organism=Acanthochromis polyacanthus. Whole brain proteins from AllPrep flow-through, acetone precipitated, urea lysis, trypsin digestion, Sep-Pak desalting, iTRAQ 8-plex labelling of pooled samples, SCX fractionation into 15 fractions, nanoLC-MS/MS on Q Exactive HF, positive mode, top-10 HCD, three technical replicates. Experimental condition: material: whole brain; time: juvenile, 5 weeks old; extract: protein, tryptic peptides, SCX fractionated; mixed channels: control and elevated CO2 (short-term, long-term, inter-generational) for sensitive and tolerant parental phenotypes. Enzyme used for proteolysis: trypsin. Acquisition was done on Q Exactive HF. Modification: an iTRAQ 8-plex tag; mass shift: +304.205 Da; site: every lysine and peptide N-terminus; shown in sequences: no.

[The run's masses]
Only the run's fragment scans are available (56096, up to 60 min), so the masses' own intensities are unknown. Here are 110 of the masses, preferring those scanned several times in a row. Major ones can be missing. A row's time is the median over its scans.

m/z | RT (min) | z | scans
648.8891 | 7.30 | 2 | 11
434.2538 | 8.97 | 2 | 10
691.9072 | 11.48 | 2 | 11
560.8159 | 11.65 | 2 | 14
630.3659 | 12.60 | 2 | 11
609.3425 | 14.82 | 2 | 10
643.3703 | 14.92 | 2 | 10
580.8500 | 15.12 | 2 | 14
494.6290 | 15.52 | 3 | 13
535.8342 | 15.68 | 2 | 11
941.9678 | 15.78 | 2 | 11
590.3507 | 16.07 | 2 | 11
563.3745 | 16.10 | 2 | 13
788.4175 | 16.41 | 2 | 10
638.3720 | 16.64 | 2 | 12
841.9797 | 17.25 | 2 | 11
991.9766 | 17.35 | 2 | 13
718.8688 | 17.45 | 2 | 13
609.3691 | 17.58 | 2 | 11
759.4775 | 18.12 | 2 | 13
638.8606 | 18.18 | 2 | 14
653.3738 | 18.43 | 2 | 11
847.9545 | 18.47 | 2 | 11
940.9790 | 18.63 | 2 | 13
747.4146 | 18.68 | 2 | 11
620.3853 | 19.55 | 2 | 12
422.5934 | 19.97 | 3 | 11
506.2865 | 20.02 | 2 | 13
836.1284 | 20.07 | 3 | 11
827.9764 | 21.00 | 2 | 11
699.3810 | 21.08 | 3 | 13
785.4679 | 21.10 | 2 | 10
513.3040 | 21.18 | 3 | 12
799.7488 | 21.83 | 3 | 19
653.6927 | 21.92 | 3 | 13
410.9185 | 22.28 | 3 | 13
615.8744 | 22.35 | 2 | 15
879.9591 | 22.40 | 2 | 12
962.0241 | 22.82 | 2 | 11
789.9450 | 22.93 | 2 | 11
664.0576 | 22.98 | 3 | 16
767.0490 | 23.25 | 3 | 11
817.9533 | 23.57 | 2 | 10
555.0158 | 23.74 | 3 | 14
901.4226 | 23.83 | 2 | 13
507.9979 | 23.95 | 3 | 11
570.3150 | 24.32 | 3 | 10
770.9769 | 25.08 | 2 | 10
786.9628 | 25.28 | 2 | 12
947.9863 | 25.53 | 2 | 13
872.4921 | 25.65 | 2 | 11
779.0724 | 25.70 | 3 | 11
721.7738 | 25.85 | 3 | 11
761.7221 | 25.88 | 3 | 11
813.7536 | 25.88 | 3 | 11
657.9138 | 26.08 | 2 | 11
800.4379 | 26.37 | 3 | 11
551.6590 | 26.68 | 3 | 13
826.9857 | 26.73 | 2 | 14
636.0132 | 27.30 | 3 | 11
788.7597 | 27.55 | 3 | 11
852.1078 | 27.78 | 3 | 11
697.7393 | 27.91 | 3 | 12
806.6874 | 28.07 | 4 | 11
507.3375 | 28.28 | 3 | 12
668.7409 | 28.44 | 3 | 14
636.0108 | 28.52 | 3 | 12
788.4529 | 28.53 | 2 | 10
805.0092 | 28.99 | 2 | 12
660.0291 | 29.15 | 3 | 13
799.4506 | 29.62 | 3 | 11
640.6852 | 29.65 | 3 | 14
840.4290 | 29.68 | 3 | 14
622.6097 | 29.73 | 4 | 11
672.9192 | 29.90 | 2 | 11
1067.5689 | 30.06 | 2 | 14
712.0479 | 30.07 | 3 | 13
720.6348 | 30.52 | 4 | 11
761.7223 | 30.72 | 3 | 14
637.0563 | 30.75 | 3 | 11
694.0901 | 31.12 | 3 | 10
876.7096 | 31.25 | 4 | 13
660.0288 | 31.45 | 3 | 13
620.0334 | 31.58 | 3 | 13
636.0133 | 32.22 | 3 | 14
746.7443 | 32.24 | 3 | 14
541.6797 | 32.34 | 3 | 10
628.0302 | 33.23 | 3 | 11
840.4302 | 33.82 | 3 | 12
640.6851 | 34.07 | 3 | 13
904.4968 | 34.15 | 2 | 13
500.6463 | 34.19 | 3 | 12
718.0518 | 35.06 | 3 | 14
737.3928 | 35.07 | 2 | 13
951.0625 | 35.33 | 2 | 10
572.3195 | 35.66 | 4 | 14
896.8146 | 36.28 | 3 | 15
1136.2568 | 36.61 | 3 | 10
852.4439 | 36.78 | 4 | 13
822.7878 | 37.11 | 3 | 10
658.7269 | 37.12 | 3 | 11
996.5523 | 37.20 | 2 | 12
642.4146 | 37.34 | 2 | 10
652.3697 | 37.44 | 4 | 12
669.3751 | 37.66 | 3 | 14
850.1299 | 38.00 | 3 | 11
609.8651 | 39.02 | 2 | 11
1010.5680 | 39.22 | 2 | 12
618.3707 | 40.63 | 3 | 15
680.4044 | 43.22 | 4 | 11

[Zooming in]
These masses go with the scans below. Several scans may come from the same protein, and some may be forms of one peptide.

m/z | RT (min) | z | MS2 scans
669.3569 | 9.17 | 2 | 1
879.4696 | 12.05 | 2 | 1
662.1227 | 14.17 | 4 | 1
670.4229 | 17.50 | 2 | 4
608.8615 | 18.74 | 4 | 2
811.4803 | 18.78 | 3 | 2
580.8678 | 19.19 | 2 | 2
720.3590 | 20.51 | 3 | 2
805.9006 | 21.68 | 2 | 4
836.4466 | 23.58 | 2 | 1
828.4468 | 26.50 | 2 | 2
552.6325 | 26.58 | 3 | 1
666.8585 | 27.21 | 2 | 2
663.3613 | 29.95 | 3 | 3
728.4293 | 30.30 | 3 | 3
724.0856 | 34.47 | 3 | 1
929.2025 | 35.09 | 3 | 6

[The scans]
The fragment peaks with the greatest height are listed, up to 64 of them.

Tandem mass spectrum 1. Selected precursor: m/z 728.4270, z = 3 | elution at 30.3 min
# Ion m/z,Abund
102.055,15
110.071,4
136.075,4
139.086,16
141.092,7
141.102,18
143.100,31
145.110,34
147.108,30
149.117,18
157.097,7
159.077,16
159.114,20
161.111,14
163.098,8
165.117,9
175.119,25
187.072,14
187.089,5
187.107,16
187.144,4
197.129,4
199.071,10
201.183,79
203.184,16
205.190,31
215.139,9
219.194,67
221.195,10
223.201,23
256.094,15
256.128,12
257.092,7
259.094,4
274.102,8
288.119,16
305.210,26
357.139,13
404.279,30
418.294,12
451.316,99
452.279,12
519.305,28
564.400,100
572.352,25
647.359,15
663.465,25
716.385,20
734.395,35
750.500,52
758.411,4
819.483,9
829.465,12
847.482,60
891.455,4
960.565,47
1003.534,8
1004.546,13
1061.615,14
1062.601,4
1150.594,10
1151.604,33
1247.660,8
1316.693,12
Peak labels: 102.055 E immonium | 159.077 int(TG) | 159.114 int(SV-CO) | 187.072 int(GE) | 187.107 int(SV) | 187.144 int(LT-CO) | 197.129 int(LT-H2O) | 215.139 int(LT) | 256.094 int(GES-H2O) | 274.102 int(GES) | 288.119 int(TGE) | 305.210 whole tag | 404.279 b1 | 451.316 y1 | 519.305 b2 | 564.400 y2 | 647.359 b3 | 663.465 y3 | 716.385 b4-H2O | 734.395 b4 | 750.500 y4 | 819.483 a5 | 829.465 b5-H2O | 847.482 b5 | 960.565 b6 | 1061.615 b7 | 1247.660 b9 | 1316.693 b10-H2O
Peptide call: VDQSILTGESVSVIK (confidence 99%)
Source protein: Calcium-transporting ATPase (A0A3Q1EVE2)

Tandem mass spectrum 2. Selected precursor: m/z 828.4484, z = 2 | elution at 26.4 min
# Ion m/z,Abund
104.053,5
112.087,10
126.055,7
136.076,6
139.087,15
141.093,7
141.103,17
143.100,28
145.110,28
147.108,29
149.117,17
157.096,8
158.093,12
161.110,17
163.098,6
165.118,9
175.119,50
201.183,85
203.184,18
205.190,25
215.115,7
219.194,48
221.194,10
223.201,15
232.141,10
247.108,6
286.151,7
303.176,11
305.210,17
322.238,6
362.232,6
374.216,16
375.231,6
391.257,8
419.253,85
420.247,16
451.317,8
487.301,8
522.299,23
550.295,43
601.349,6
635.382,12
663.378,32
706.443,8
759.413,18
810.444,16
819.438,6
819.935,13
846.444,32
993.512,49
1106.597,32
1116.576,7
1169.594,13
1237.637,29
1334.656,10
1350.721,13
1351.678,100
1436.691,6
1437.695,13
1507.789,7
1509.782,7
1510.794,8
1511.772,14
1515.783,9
Peak labels: 104.053 M immonium | 112.087 R-NH3 immonium | 158.093 y1-NH3 | 175.119 y1 | 215.115 y2-NH3 | 232.141 y2 | 286.151 y3-NH3 | 303.176 y3 | 305.210 whole tag | 374.216 y4 | 391.257 a1 | 419.253 b1 | 487.301 y5 | 522.299 a2 | 550.295 b2 | 601.349 y6 | 635.382 a3 | 663.378 b3 | 759.413 y8 | 810.444 b4 | 819.438 p-H2O++ | 819.935 p-NH3++ | 846.444 y9 | 993.512 y10 | 1106.597 y11 | 1169.594 b8 | 1237.637 y12
Peptide call: NMLFSGTNIAAGR (confidence 99%)
Source protein: Calcium-transporting ATPase (A0A3Q1EVE2)

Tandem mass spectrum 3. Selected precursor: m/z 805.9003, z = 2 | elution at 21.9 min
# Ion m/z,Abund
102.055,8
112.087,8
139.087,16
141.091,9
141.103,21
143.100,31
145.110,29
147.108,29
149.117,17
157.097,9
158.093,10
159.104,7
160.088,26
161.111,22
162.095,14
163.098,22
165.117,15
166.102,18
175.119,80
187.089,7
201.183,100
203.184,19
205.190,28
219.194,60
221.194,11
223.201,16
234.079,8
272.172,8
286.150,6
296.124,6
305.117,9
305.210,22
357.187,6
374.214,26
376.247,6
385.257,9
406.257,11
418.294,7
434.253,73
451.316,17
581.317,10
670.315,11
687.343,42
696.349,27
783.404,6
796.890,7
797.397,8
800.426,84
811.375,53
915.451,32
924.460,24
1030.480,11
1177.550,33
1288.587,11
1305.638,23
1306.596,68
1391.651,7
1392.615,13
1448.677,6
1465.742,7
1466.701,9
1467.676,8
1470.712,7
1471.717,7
Peak labels: 102.055 E immonium | 112.087 R-NH3 immonium | 158.093 y1-NH3 | 175.119 y1 | 286.150 y2-NH3 | 305.210 whole tag | 357.187 y3-NH3 | 374.214 y3 | 406.257 a1 | 434.253 b1 | 581.317 b2 | 670.315 y6-NH3 | 687.343 y6 | 696.349 b3 | 783.404 y7-NH3 | 796.890 p-H2O++ | 797.397 p-NH3++ | 800.426 y7 | 811.375 b4 | 915.451 y8 | 924.460 b5 | 1030.480 y9 | 1177.550 y10
Peptide call: EFDDLPSEAQR (confidence 99%)
Source protein: Calcium-transporting ATPase (A0A3Q1EVE2)

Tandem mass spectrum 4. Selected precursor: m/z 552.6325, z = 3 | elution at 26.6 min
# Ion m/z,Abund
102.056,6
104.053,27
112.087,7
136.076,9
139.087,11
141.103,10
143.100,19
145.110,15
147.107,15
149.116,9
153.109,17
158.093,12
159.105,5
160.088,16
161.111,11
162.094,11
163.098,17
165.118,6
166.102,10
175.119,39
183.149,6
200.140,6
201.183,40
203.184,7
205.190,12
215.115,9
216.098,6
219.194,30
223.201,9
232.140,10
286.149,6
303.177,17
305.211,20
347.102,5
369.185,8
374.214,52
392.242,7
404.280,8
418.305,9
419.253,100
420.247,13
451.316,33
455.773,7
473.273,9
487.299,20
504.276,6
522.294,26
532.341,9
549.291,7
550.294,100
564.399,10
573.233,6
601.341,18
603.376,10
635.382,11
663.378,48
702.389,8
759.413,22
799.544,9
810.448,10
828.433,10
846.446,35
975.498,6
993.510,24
The same neutral mass as scan 2, in a different charge state and at about the same time. Shared peaks include that scan's y2, y3, y4, y5, y6, y8, y9 and y10.
Peak labels: 104.053 M immonium | 112.087 R-NH3 immonium | 158.093 y1-NH3 | 175.119 y1 | 215.115 y2-NH3 | 216.098 int(TN) | 232.140 y2 | 286.149 y3-NH3 | 303.177 y3 | 305.211 whole tag | 374.214 y4 | 419.253 b1 | 487.299 y5 | 550.294 b2 | 601.341 y6 | 635.382 a3 | 663.378 b3 | 702.389 y7 | 759.413 y8 | 810.448 b4 | 828.433 y9-H2O | 846.446 y9 | 975.498 y10-H2O | 993.510 y10
Peptide call: NMLFSGTNIAAGR (confidence 99%)
Source protein: Calcium-transporting ATPase (A0A3Q1EVE2)

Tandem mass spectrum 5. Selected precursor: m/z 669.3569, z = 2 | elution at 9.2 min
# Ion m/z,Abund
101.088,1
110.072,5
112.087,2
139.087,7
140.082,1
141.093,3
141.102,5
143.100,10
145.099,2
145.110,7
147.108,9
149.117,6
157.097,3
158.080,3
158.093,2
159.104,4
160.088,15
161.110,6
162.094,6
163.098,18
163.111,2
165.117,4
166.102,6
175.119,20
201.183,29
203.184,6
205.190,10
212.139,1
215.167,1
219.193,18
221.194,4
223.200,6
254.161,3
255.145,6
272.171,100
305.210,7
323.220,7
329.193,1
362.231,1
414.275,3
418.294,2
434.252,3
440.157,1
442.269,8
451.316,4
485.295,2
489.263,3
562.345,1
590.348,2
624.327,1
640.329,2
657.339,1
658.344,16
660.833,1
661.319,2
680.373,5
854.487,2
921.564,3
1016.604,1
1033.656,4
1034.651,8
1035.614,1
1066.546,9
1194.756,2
Peak labels: 110.072 H immonium | 112.087 R-NH3 immonium | 158.093 y1-NH3 | 175.119 y1 | 254.161 y2-H2O | 255.145 y2-NH3 | 272.171 y2 | 305.210 whole tag | 414.275 a1 | 442.269 b1 | 640.329 b3-H2O | 658.344 b3 | 680.373 y6 | 1066.546 b7
Peptide call: HTDPVPDPR (confidence 99%)
Source protein: Calcium-transporting ATPase (A0A3Q1EVE2)

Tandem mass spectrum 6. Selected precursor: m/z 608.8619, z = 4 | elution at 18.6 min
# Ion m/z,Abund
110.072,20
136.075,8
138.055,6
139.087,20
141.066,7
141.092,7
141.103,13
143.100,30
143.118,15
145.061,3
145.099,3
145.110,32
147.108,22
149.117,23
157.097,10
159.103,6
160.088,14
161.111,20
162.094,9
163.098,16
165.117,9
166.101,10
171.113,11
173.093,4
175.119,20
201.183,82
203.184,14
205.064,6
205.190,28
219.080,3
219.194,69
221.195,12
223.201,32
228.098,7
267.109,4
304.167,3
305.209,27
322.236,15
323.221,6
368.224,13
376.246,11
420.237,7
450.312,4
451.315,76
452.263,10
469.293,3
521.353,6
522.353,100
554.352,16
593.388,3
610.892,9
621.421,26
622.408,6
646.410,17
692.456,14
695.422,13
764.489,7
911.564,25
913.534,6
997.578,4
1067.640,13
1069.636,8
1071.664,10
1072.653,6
Peak labels: 305.209 whole tag | 451.315 y1 | 469.293 b3++ | 522.353 y2 | 554.352 b5++ | 610.892 b6++ | 621.421 y3 | 646.410 b7++ | 692.456 y4
Peptide call: KAEIGIAM(ox)GSGTAVAK (confidence 98%)
Source protein: Calcium-transporting ATPase (A0A3Q1EVE2)

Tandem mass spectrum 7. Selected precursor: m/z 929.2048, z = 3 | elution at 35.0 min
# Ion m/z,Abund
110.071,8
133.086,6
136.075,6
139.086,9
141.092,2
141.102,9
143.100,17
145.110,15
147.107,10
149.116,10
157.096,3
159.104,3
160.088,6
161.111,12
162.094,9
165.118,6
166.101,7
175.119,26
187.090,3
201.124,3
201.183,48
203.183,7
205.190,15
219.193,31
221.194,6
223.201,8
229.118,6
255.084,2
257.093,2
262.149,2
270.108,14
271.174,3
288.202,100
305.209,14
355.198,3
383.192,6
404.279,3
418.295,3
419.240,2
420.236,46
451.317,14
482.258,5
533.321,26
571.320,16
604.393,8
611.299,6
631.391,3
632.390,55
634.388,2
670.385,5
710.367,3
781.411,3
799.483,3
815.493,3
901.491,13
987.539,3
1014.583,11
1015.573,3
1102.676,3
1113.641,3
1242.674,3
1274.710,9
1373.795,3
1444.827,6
Peak labels: 157.096 int(VG) | 175.119 y1 | 201.124 int(DI-CO) | 229.118 int(DI) | 270.108 int(PGD) | 271.174 y2-NH3 | 288.202 y2 | 305.209 whole tag | 383.192 int(PGDI) | 420.236 b1 | 482.258 int(PGDIV) | 533.321 b2 | 571.320 y5 | 604.393 a3 | 611.299 int(PGDIVE) | 632.390 b3 | 670.385 y6 | 901.491 b6 | 1014.583 b7 | 1102.676 y7 | 1113.641 b8 | 1242.674 b9 | 1373.795 y10 | 1444.827 y11
Peptide call: DIVPGDIVEVAVGDKVPADIR (confidence 99%)
Source protein: Calcium-transporting ATPase (A0A3Q1EVE2)

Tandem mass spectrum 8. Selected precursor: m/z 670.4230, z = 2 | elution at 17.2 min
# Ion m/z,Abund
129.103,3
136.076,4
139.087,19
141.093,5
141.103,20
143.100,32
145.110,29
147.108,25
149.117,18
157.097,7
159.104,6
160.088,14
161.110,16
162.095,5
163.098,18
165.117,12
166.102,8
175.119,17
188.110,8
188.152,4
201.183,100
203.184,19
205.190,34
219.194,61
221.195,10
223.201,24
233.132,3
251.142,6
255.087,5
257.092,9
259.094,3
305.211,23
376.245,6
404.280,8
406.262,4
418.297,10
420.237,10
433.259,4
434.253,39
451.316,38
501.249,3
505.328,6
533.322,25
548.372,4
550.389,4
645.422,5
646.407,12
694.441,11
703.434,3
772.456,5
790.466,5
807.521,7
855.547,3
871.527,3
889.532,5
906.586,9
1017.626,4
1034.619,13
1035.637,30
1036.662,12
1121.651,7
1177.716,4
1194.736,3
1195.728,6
Peak labels: 305.211 whole tag | 406.262 a1 | 434.253 b1 | 451.316 y1 | 505.328 a2 | 533.322 b2 | 550.389 y2 | 646.407 b3 | 694.441 y4 | 703.434 b4 | 772.456 b5-H2O | 790.466 b5 | 807.521 y5 | 871.527 b6-H2O | 889.532 b6 | 906.586 y6
Peptide call: EVIGSVK (confidence 99%)
Source protein: Calcium-transporting ATPase (A0A3Q1EVE2)

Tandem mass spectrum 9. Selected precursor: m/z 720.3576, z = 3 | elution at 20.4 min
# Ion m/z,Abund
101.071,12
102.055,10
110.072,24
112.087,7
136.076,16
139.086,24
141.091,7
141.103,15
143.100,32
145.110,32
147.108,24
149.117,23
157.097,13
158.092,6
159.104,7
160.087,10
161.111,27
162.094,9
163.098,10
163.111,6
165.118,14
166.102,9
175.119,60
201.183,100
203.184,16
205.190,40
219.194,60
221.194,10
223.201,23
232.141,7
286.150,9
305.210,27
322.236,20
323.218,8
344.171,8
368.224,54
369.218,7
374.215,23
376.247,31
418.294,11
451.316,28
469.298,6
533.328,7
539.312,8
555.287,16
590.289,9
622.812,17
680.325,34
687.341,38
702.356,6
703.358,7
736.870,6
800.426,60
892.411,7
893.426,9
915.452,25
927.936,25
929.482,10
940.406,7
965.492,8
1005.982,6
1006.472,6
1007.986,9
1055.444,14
Against scan 3, the neutral mass is about 548.26 Da heavier. The peaks in common include scan 3's y1, y3, y6, y7 and y8.
Peak labels: 101.071 Q immonium | 102.055 E immonium | 112.087 R-NH3 immonium | 136.076 Y immonium | 158.092 y1-NH3 | 175.119 y1 | 286.150 y2-NH3 | 305.210 whole tag | 344.171 y6++ | 374.215 y3 | 376.247 b1 | 539.312 b2 | 590.289 y5 | 622.812 b8++ | 680.325 b9++ | 687.341 y6 | 736.870 b10++ | 800.426 y7 | 892.411 y15++ | 893.426 b13++ | 915.452 y8 | 965.492 b6-NH3
Peptide call: AYTGREFDDLPSEAQR (confidence 99%)
Source protein: Calcium-transporting ATPase (A0A3Q1EVE2)

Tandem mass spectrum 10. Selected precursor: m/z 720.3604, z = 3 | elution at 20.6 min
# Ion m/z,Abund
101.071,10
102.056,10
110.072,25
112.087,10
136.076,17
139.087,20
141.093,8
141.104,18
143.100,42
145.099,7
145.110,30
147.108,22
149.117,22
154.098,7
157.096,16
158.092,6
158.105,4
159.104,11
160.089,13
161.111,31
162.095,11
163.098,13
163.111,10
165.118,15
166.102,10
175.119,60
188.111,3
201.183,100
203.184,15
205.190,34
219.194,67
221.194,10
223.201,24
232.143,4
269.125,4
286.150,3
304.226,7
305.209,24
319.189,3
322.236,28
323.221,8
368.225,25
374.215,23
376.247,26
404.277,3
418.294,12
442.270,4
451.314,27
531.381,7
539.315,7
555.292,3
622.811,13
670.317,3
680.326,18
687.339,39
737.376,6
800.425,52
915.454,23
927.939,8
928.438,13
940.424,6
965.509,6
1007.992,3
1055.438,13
Same precursor as scan 9 and at about the same time. Shared peaks include scan 9's b2, b8++, b9++, y1, y3, y6, y7 and y8.
Peak labels: 101.071 Q immonium | 102.056 E immonium | 112.087 R-NH3 immonium | 136.076 Y immonium | 158.092 y1-NH3 | 175.119 y1 | 286.150 y2-NH3 | 374.215 y3 | 376.247 b1 | 539.315 b2 | 622.811 b8++ | 670.317 y6-NH3 | 680.326 b9++ | 687.339 y6 | 800.425 y7 | 915.454 y8 | 965.509 b6-NH3
Peptide call: AYTGREFDDLPSEAQR (confidence 90%)
Source protein: Calcium-transporting ATPase (A0A3Q1EVE2)

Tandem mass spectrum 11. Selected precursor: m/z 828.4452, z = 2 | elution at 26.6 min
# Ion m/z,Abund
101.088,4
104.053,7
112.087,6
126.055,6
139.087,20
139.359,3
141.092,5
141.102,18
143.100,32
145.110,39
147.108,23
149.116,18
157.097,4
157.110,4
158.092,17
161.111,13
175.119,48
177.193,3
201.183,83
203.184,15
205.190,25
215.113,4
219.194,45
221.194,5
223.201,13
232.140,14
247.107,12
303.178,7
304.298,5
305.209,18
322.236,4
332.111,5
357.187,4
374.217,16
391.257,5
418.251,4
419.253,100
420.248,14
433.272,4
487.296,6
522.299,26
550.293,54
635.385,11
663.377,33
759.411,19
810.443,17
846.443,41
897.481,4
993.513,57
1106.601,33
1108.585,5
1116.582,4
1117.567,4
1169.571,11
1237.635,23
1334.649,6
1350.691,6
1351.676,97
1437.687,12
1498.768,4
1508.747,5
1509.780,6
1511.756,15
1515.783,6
Same neutral mass as scan 4, at another charge and at about the same time. Recurring here: that scan's y1, y2, y3, y4, y5, y8, y9 and y10.
Peak labels: 104.053 M immonium | 112.087 R-NH3 immonium | 157.110 y1-H2O | 158.092 y1-NH3 | 175.119 y1 | 215.113 y2-NH3 | 232.140 y2 | 303.178 y3 | 357.187 y4-NH3 | 374.217 y4 | 391.257 a1 | 419.253 b1 | 487.296 y5 | 522.299 a2 | 550.293 b2 | 635.385 a3 | 663.377 b3 | 759.411 y8 | 810.443 b4 | 846.443 y9 | 897.481 b5 | 993.513 y10 | 1106.601 y11 | 1169.571 b8 | 1237.635 y12
Peptide call: NMLFSGTNIAAGR (confidence 99%)
Source protein: Calcium-transporting ATPase (A0A3Q1EVE2)

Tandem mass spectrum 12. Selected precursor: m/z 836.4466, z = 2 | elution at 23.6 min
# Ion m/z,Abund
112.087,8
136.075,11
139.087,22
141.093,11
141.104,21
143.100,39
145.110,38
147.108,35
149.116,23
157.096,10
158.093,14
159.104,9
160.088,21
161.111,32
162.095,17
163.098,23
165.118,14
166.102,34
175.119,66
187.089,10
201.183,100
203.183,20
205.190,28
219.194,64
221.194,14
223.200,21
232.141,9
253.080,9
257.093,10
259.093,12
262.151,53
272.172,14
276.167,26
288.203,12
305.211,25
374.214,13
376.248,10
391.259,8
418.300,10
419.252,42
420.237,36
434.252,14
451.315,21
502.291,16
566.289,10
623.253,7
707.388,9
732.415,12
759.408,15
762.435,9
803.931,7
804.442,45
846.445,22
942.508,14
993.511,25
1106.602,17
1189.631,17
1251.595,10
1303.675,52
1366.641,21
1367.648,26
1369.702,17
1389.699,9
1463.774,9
Against scan 2, the neutral mass is about 16.00 Da heavier. Shared peaks include that scan's b1, y1, y2, y4, y8, y9, y10 and y11. Shifted by that mass: that scan's b2 to 566.289.
Peak labels: 112.087 R-NH3 immonium | 158.093 y1-NH3 | 175.119 y1 | 232.141 y2 | 305.211 whole tag | 374.214 y4 | 391.259 a1 | 419.252 b1 | 502.291 b2-CH4SO | 566.289 b2 | 759.408 y8 | 804.442 p-CH4SO++ | 846.445 y9 | 993.511 y10 | 1106.602 y11 | 1189.631 y12-CH4SO | 1369.702 b10
Peptide call: NM(ox)LFSGTNIAAGR (confidence 99%)
Source protein: Calcium-transporting ATPase (A0A3Q1EVE2)

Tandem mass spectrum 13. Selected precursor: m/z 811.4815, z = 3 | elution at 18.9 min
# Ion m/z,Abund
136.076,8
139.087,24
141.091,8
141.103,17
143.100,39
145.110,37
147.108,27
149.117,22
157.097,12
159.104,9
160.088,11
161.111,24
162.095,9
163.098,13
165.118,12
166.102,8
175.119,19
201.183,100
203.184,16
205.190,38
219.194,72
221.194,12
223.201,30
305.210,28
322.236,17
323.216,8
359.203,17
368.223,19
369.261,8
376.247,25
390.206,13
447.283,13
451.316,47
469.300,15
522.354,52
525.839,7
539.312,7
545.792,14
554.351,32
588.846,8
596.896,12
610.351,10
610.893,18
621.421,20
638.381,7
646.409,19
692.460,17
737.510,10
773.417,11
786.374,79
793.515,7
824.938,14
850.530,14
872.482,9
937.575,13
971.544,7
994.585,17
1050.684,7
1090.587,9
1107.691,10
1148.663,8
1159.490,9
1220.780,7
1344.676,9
Same neutral mass as scan 6, at another charge and at about the same time. Shared peaks include that scan's b3++, b5++, b6++, b7++, y1, y2, y3 and y4.
Peak labels: 305.210 whole tag | 369.261 b1++ | 451.316 y1 | 469.300 b3++ | 522.354 y2 | 525.839 b4++ | 554.351 b5++ | 610.893 b6++ | 621.421 y3 | 646.409 b7++ | 692.460 y4 | 737.510 b1 | 793.515 y5 | 850.530 y6 | 937.575 b3 | 994.585 y8 | 1050.684 b4 | 1107.691 b5 | 1220.780 b6
Peptide call: KAEIGIAM(ox)GSGTAVAK (confidence 99%)
Source protein: Calcium-transporting ATPase (A0A3Q1EVE2)

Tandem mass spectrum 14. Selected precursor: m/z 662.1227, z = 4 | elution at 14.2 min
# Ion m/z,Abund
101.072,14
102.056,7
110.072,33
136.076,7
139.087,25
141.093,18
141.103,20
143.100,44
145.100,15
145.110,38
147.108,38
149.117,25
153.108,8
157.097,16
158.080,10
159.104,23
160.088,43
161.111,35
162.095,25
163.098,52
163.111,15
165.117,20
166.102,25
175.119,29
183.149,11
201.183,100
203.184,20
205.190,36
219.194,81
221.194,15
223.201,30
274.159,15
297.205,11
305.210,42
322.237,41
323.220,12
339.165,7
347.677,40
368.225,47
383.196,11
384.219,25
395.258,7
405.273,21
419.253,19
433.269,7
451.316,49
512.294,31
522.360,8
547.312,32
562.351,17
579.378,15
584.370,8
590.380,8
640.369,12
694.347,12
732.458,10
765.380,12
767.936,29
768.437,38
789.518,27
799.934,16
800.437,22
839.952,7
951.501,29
Peak labels: 101.072 Q immonium | 102.056 E immonium | 305.210 whole tag | 395.258 y4++ | 419.253 b1 | 451.316 y1 | 547.312 b2 | 562.351 y2-NH3 | 579.378 y2 | 694.347 b3 | 765.380 b4
Peptide call: NQM(ox)AATEQEKTPLQK (confidence 90%)
Source protein: Calcium-transporting ATPase (A0A3Q1EVE2)

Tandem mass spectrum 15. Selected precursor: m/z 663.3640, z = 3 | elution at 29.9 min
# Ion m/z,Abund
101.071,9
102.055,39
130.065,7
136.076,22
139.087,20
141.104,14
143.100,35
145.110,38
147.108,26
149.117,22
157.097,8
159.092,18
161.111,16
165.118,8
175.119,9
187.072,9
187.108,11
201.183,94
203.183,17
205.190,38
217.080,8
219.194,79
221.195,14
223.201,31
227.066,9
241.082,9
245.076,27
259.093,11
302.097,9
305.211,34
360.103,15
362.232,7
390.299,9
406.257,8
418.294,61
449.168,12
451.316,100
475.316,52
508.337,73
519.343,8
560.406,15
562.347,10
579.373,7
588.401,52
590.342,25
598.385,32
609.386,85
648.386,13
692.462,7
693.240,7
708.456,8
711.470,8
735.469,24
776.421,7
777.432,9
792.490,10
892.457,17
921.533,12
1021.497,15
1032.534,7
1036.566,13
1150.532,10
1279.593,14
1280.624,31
Peak labels: 102.055 E immonium | 302.097 int(GED) | 305.211 whole tag | 360.103 int(DED) | 390.299 a1 | 418.294 b1 | 449.168 int(FGED) | 451.316 y1 | 475.316 b2 | 508.337 y2 | 560.406 a3 | 588.401 b3 | 609.386 y3 | 708.456 y4 | 735.469 b4 | 792.490 b5 | 921.533 b6 | 1036.566 b7 | 1280.624 b9
Peptide call: IGIFGEDEDVTGK (confidence 99%)
Source protein: Calcium-transporting ATPase (A0A3Q1EVE2)
Probably mixed in: TLEEDEEELFK (3+), giving 519.343 b2 | 598.385 y2 | 648.386 b3 | 711.470 y3 | 777.432 b4 | 892.457 b5 | 1021.497 b6 | 1150.532 b7

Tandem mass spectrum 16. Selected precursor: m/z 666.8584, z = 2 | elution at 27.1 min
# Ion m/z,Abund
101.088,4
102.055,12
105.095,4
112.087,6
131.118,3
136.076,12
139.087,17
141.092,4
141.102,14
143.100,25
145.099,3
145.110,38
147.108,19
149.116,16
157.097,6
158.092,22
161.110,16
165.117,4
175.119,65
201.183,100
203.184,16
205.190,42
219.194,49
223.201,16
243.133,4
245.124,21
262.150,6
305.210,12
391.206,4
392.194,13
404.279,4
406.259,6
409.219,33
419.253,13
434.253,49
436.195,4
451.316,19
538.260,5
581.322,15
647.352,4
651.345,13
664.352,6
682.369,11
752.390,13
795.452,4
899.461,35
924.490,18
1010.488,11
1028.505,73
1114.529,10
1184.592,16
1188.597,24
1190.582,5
Peak labels: 102.055 E immonium | 112.087 R-NH3 immonium | 158.092 y1-NH3 | 175.119 y1 | 245.124 y2-NH3 | 262.150 y2 | 305.210 whole tag | 391.206 y3-H2O | 392.194 y3-NH3 | 406.259 a1 | 409.219 y3 | 434.253 b1 | 538.260 y4 | 581.322 b2 | 651.345 y5 | 664.352 b3-H2O | 682.369 b3 | 752.390 y6 | 795.452 b4 | 899.461 y7 | 924.490 b5
Peptide call: EFTLEFSR (confidence 99%)
Source protein: Calcium-transporting ATPase (A0A3Q1EVE2)

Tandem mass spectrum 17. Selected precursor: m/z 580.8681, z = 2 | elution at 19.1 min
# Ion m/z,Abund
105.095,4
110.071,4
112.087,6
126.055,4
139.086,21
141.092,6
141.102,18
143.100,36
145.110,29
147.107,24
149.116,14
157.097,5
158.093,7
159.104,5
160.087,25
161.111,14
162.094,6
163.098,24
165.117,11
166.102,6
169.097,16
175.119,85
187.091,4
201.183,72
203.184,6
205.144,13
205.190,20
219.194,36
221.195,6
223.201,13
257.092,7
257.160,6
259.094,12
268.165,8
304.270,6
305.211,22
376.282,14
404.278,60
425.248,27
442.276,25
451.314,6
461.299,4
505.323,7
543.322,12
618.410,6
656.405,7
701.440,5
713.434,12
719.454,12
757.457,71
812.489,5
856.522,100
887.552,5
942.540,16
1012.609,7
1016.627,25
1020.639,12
Peak labels: 112.087 R-NH3 immonium | 158.093 y1-NH3 | 175.119 y1 | 257.160 y2-NH3 | 268.165 int(PAV) | 305.211 whole tag | 376.282 a1 | 404.278 b1 | 425.248 y4-NH3 | 442.276 y4 | 505.323 b2 | 543.322 y5 | 618.410 b3 | 656.405 y6 | 701.440 b4-H2O | 719.454 b4 | 757.457 y7 | 887.552 b6
Peptide call: VTLTPAVR (confidence 99%)
Source protein: Calcium-transporting ATPase (A0A3Q1EVE2)

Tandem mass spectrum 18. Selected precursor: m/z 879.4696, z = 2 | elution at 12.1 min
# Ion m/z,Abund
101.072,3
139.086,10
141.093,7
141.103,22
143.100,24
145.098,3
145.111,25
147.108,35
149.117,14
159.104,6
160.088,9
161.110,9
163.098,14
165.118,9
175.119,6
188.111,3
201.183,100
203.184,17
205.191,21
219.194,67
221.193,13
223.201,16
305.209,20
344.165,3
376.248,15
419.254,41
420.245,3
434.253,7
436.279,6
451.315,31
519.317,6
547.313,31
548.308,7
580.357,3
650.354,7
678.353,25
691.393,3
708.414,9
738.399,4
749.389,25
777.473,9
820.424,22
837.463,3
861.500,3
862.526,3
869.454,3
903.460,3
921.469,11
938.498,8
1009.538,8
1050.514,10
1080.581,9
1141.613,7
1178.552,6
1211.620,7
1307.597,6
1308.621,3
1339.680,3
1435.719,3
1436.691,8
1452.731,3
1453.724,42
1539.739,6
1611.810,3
Relative to scan 14, this peptide measures about 887.54 Da lighter. Shared peaks include scan 14's b1, b2 and y1.
Peak labels: 101.072 Q immonium | 305.209 whole tag | 419.254 b1 | 451.315 y1 | 519.317 a2 | 547.313 b2 | 580.357 y2 | 650.354 a3 | 678.353 b3 | 691.393 y3-NH3 | 708.414 y3 | 749.389 b4 | 820.424 b5 | 837.463 y4 | 903.460 b6-H2O | 921.469 b6 | 938.498 y5 | 1009.538 y6 | 1050.514 b7 | 1080.581 y7 | 1211.620 y8 | 1307.597 b9 | 1339.680 y9
Peptide call: NQMAATEQEK (confidence 99%)
Source protein: Calcium-transporting ATPase (A0A3Q1EVE2)

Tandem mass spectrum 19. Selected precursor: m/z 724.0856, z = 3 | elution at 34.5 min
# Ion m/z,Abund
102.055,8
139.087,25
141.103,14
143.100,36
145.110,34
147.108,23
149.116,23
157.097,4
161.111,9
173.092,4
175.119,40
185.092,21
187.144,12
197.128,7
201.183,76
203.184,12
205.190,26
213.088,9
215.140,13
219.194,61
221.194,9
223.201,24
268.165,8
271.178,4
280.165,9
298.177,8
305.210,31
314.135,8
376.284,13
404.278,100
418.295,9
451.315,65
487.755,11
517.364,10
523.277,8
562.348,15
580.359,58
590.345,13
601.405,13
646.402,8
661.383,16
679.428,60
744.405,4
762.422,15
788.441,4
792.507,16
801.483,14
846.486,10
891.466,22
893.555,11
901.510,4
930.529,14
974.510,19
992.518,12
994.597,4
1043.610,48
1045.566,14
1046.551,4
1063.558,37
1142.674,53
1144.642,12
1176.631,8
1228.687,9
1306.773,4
Peak labels: 102.055 E immonium | 305.210 whole tag | 376.284 a1 | 404.278 b1 | 451.315 y1 | 562.348 a3 | 580.359 y2 | 590.345 b3 | 661.383 b4 | 679.428 y3 | 744.405 b5-H2O | 762.422 b5 | 792.507 y4 | 891.466 b6 | 893.555 y5 | 974.510 b7-H2O | 992.518 b7 | 994.597 y6 | 1063.558 b8 | 1176.631 b9
Peptide call: VGEATETALTTLVEK (confidence 99%)
Source protein: Calcium-transporting ATPase (A0A3Q1EVE2)

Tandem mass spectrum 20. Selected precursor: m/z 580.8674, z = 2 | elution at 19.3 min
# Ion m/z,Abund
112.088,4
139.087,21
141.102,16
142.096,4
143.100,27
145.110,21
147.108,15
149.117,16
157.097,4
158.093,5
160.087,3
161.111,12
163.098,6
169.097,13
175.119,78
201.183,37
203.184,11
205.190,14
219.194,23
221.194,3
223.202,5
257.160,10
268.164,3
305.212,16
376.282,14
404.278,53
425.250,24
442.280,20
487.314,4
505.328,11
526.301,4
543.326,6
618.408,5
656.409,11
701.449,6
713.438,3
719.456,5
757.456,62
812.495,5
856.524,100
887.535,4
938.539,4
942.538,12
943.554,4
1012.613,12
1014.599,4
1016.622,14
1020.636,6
Same precursor as scan 17 and at about the same time. Recurring here: scan 17's b3, b4, b6, y1, y4, y5, y6 and y7.
Peak labels: 112.088 R-NH3 immonium | 141.102 int(PA-CO) | 158.093 y1-NH3 | 169.097 int(PA) | 175.119 y1 | 257.160 y2-NH3 | 268.164 int(PAV) | 305.212 whole tag | 376.282 a1 | 404.278 b1 | 425.250 y4-NH3 | 442.280 y4 | 487.314 b2-H2O | 505.328 b2 | 526.301 y5-NH3 | 543.326 y5 | 618.408 b3 | 656.409 y6 | 701.449 b4-H2O | 719.456 b4 | 757.456 y7 | 887.535 b6
Peptide call: VTLTPAVR (confidence 99%)
Source protein: Calcium-transporting ATPase (A0A3Q1EVE2)

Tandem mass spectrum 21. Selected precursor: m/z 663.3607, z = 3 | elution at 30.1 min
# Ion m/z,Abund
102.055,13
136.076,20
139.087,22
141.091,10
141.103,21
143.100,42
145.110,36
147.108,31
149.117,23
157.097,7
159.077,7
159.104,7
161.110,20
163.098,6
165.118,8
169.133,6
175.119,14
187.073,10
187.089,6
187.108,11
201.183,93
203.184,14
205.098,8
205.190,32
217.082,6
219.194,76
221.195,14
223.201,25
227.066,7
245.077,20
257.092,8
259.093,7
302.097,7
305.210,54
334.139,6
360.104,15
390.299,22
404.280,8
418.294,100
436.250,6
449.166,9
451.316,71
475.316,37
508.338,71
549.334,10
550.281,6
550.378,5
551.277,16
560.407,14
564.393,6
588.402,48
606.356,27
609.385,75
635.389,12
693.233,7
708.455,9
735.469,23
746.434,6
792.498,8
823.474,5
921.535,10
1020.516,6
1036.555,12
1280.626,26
The same precursor as scan 15 and at about the same time. The peaks in common include that scan's b5, b6, b7, b9, y1, y2, y3 and y4.
Peak labels: 102.055 E immonium | 302.097 int(GED) | 305.210 whole tag | 334.139 int(FGE) | 360.104 int(DED) | 390.299 a1 | 418.294 b1 | 449.166 int(FGED) | 451.316 y1 | 475.316 b2 | 508.338 y2 | 560.407 a3 | 588.402 b3 | 609.385 y3 | 708.455 y4 | 735.469 b4 | 792.498 b5 | 823.474 y5 | 921.535 b6 | 1036.555 b7 | 1280.626 b9
Peptide call: IGIFGEDEDVTGK (confidence 99%)
Source protein: Calcium-transporting ATPase (A0A3Q1EVE2)

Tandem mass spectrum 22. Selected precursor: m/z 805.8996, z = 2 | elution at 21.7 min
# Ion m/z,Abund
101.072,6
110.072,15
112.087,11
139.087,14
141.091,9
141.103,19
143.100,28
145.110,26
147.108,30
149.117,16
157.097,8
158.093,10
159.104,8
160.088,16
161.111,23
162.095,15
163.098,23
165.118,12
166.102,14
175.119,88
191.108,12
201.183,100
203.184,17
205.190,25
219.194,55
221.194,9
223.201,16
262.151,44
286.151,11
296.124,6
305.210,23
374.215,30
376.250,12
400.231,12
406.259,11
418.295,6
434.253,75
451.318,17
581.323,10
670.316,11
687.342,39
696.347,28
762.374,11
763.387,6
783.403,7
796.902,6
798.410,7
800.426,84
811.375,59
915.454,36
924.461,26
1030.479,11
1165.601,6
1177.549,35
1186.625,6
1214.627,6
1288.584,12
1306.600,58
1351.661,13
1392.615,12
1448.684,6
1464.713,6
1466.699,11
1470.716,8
Same precursor as scan 3 and at about the same time. Shared peaks include scan 3's b5, y1, y3, y6, y7, y8, y9 and y10.
Peak labels: 101.072 Q immonium | 112.087 R-NH3 immonium | 158.093 y1-NH3 | 175.119 y1 | 286.151 y2-NH3 | 305.210 whole tag | 374.215 y3 | 406.259 a1 | 434.253 b1 | 581.323 b2 | 670.316 y6-NH3 | 687.342 y6 | 696.347 b3 | 783.403 y7-NH3 | 796.902 p-H2O++ | 800.426 y7 | 811.375 b4 | 915.454 y8 | 924.461 b5 | 1030.479 y9 | 1177.549 y10
Peptide call: EFDDLPSEAQR (confidence 99%)
Source protein: Calcium-transporting ATPase (A0A3Q1EVE2)

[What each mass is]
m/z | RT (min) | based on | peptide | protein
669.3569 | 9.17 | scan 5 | HTDPVPDPR | Calcium-transporting ATPase (A0A3Q1EVE2)
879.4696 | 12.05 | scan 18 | NQMAATEQEK | Calcium-transporting ATPase (A0A3Q1EVE2)
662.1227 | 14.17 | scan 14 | NQM(ox)AATEQEKTPLQK | Calcium-transporting ATPase (A0A3Q1EVE2)
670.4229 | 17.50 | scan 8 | EVIGSVK | Calcium-transporting ATPase (A0A3Q1EVE2)
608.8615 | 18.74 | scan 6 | KAEIGIAM(ox)GSGTAVAK | Calcium-transporting ATPase (A0A3Q1EVE2)
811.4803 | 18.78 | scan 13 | KAEIGIAM(ox)GSGTAVAK | Calcium-transporting ATPase (A0A3Q1EVE2)
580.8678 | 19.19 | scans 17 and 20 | VTLTPAVR | Calcium-transporting ATPase (A0A3Q1EVE2)
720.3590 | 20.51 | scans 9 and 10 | AYTGREFDDLPSEAQR | Calcium-transporting ATPase (A0A3Q1EVE2)
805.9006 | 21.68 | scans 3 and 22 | EFDDLPSEAQR | Calcium-transporting ATPase (A0A3Q1EVE2)
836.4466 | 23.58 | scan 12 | NM(ox)LFSGTNIAAGR | Calcium-transporting ATPase (A0A3Q1EVE2)
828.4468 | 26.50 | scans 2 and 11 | NMLFSGTNIAAGR | Calcium-transporting ATPase (A0A3Q1EVE2)
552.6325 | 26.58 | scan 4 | NMLFSGTNIAAGR | Calcium-transporting ATPase (A0A3Q1EVE2)
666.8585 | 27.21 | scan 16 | EFTLEFSR | Calcium-transporting ATPase (A0A3Q1EVE2)
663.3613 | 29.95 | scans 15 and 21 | IGIFGEDEDVTGK | Calcium-transporting ATPase (A0A3Q1EVE2)
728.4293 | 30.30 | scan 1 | VDQSILTGESVSVIK | Calcium-transporting ATPase (A0A3Q1EVE2)
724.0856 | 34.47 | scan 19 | VGEATETALTTLVEK | Calcium-transporting ATPase (A0A3Q1EVE2)
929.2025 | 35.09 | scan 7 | DIVPGDIVEVAVGDKVPADIR | Calcium-transporting ATPase (A0A3Q1EVE2)

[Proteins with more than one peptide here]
- Scans 1, 2, 3, 4, 5, 6, 7, 8, 9, 10, 11, 12, 13, 14, 15, 16, 17, 18, 19, 20, 21 and 22: 14 peptides of Calcium-transporting ATPase (A0A3Q1EVE2). These scans cover residues 144-164, 175-198, 206-218, 237-251, 437-451, 482-489, 532-539, 603-609, 636-664 and 710-725 of its 1004 residues.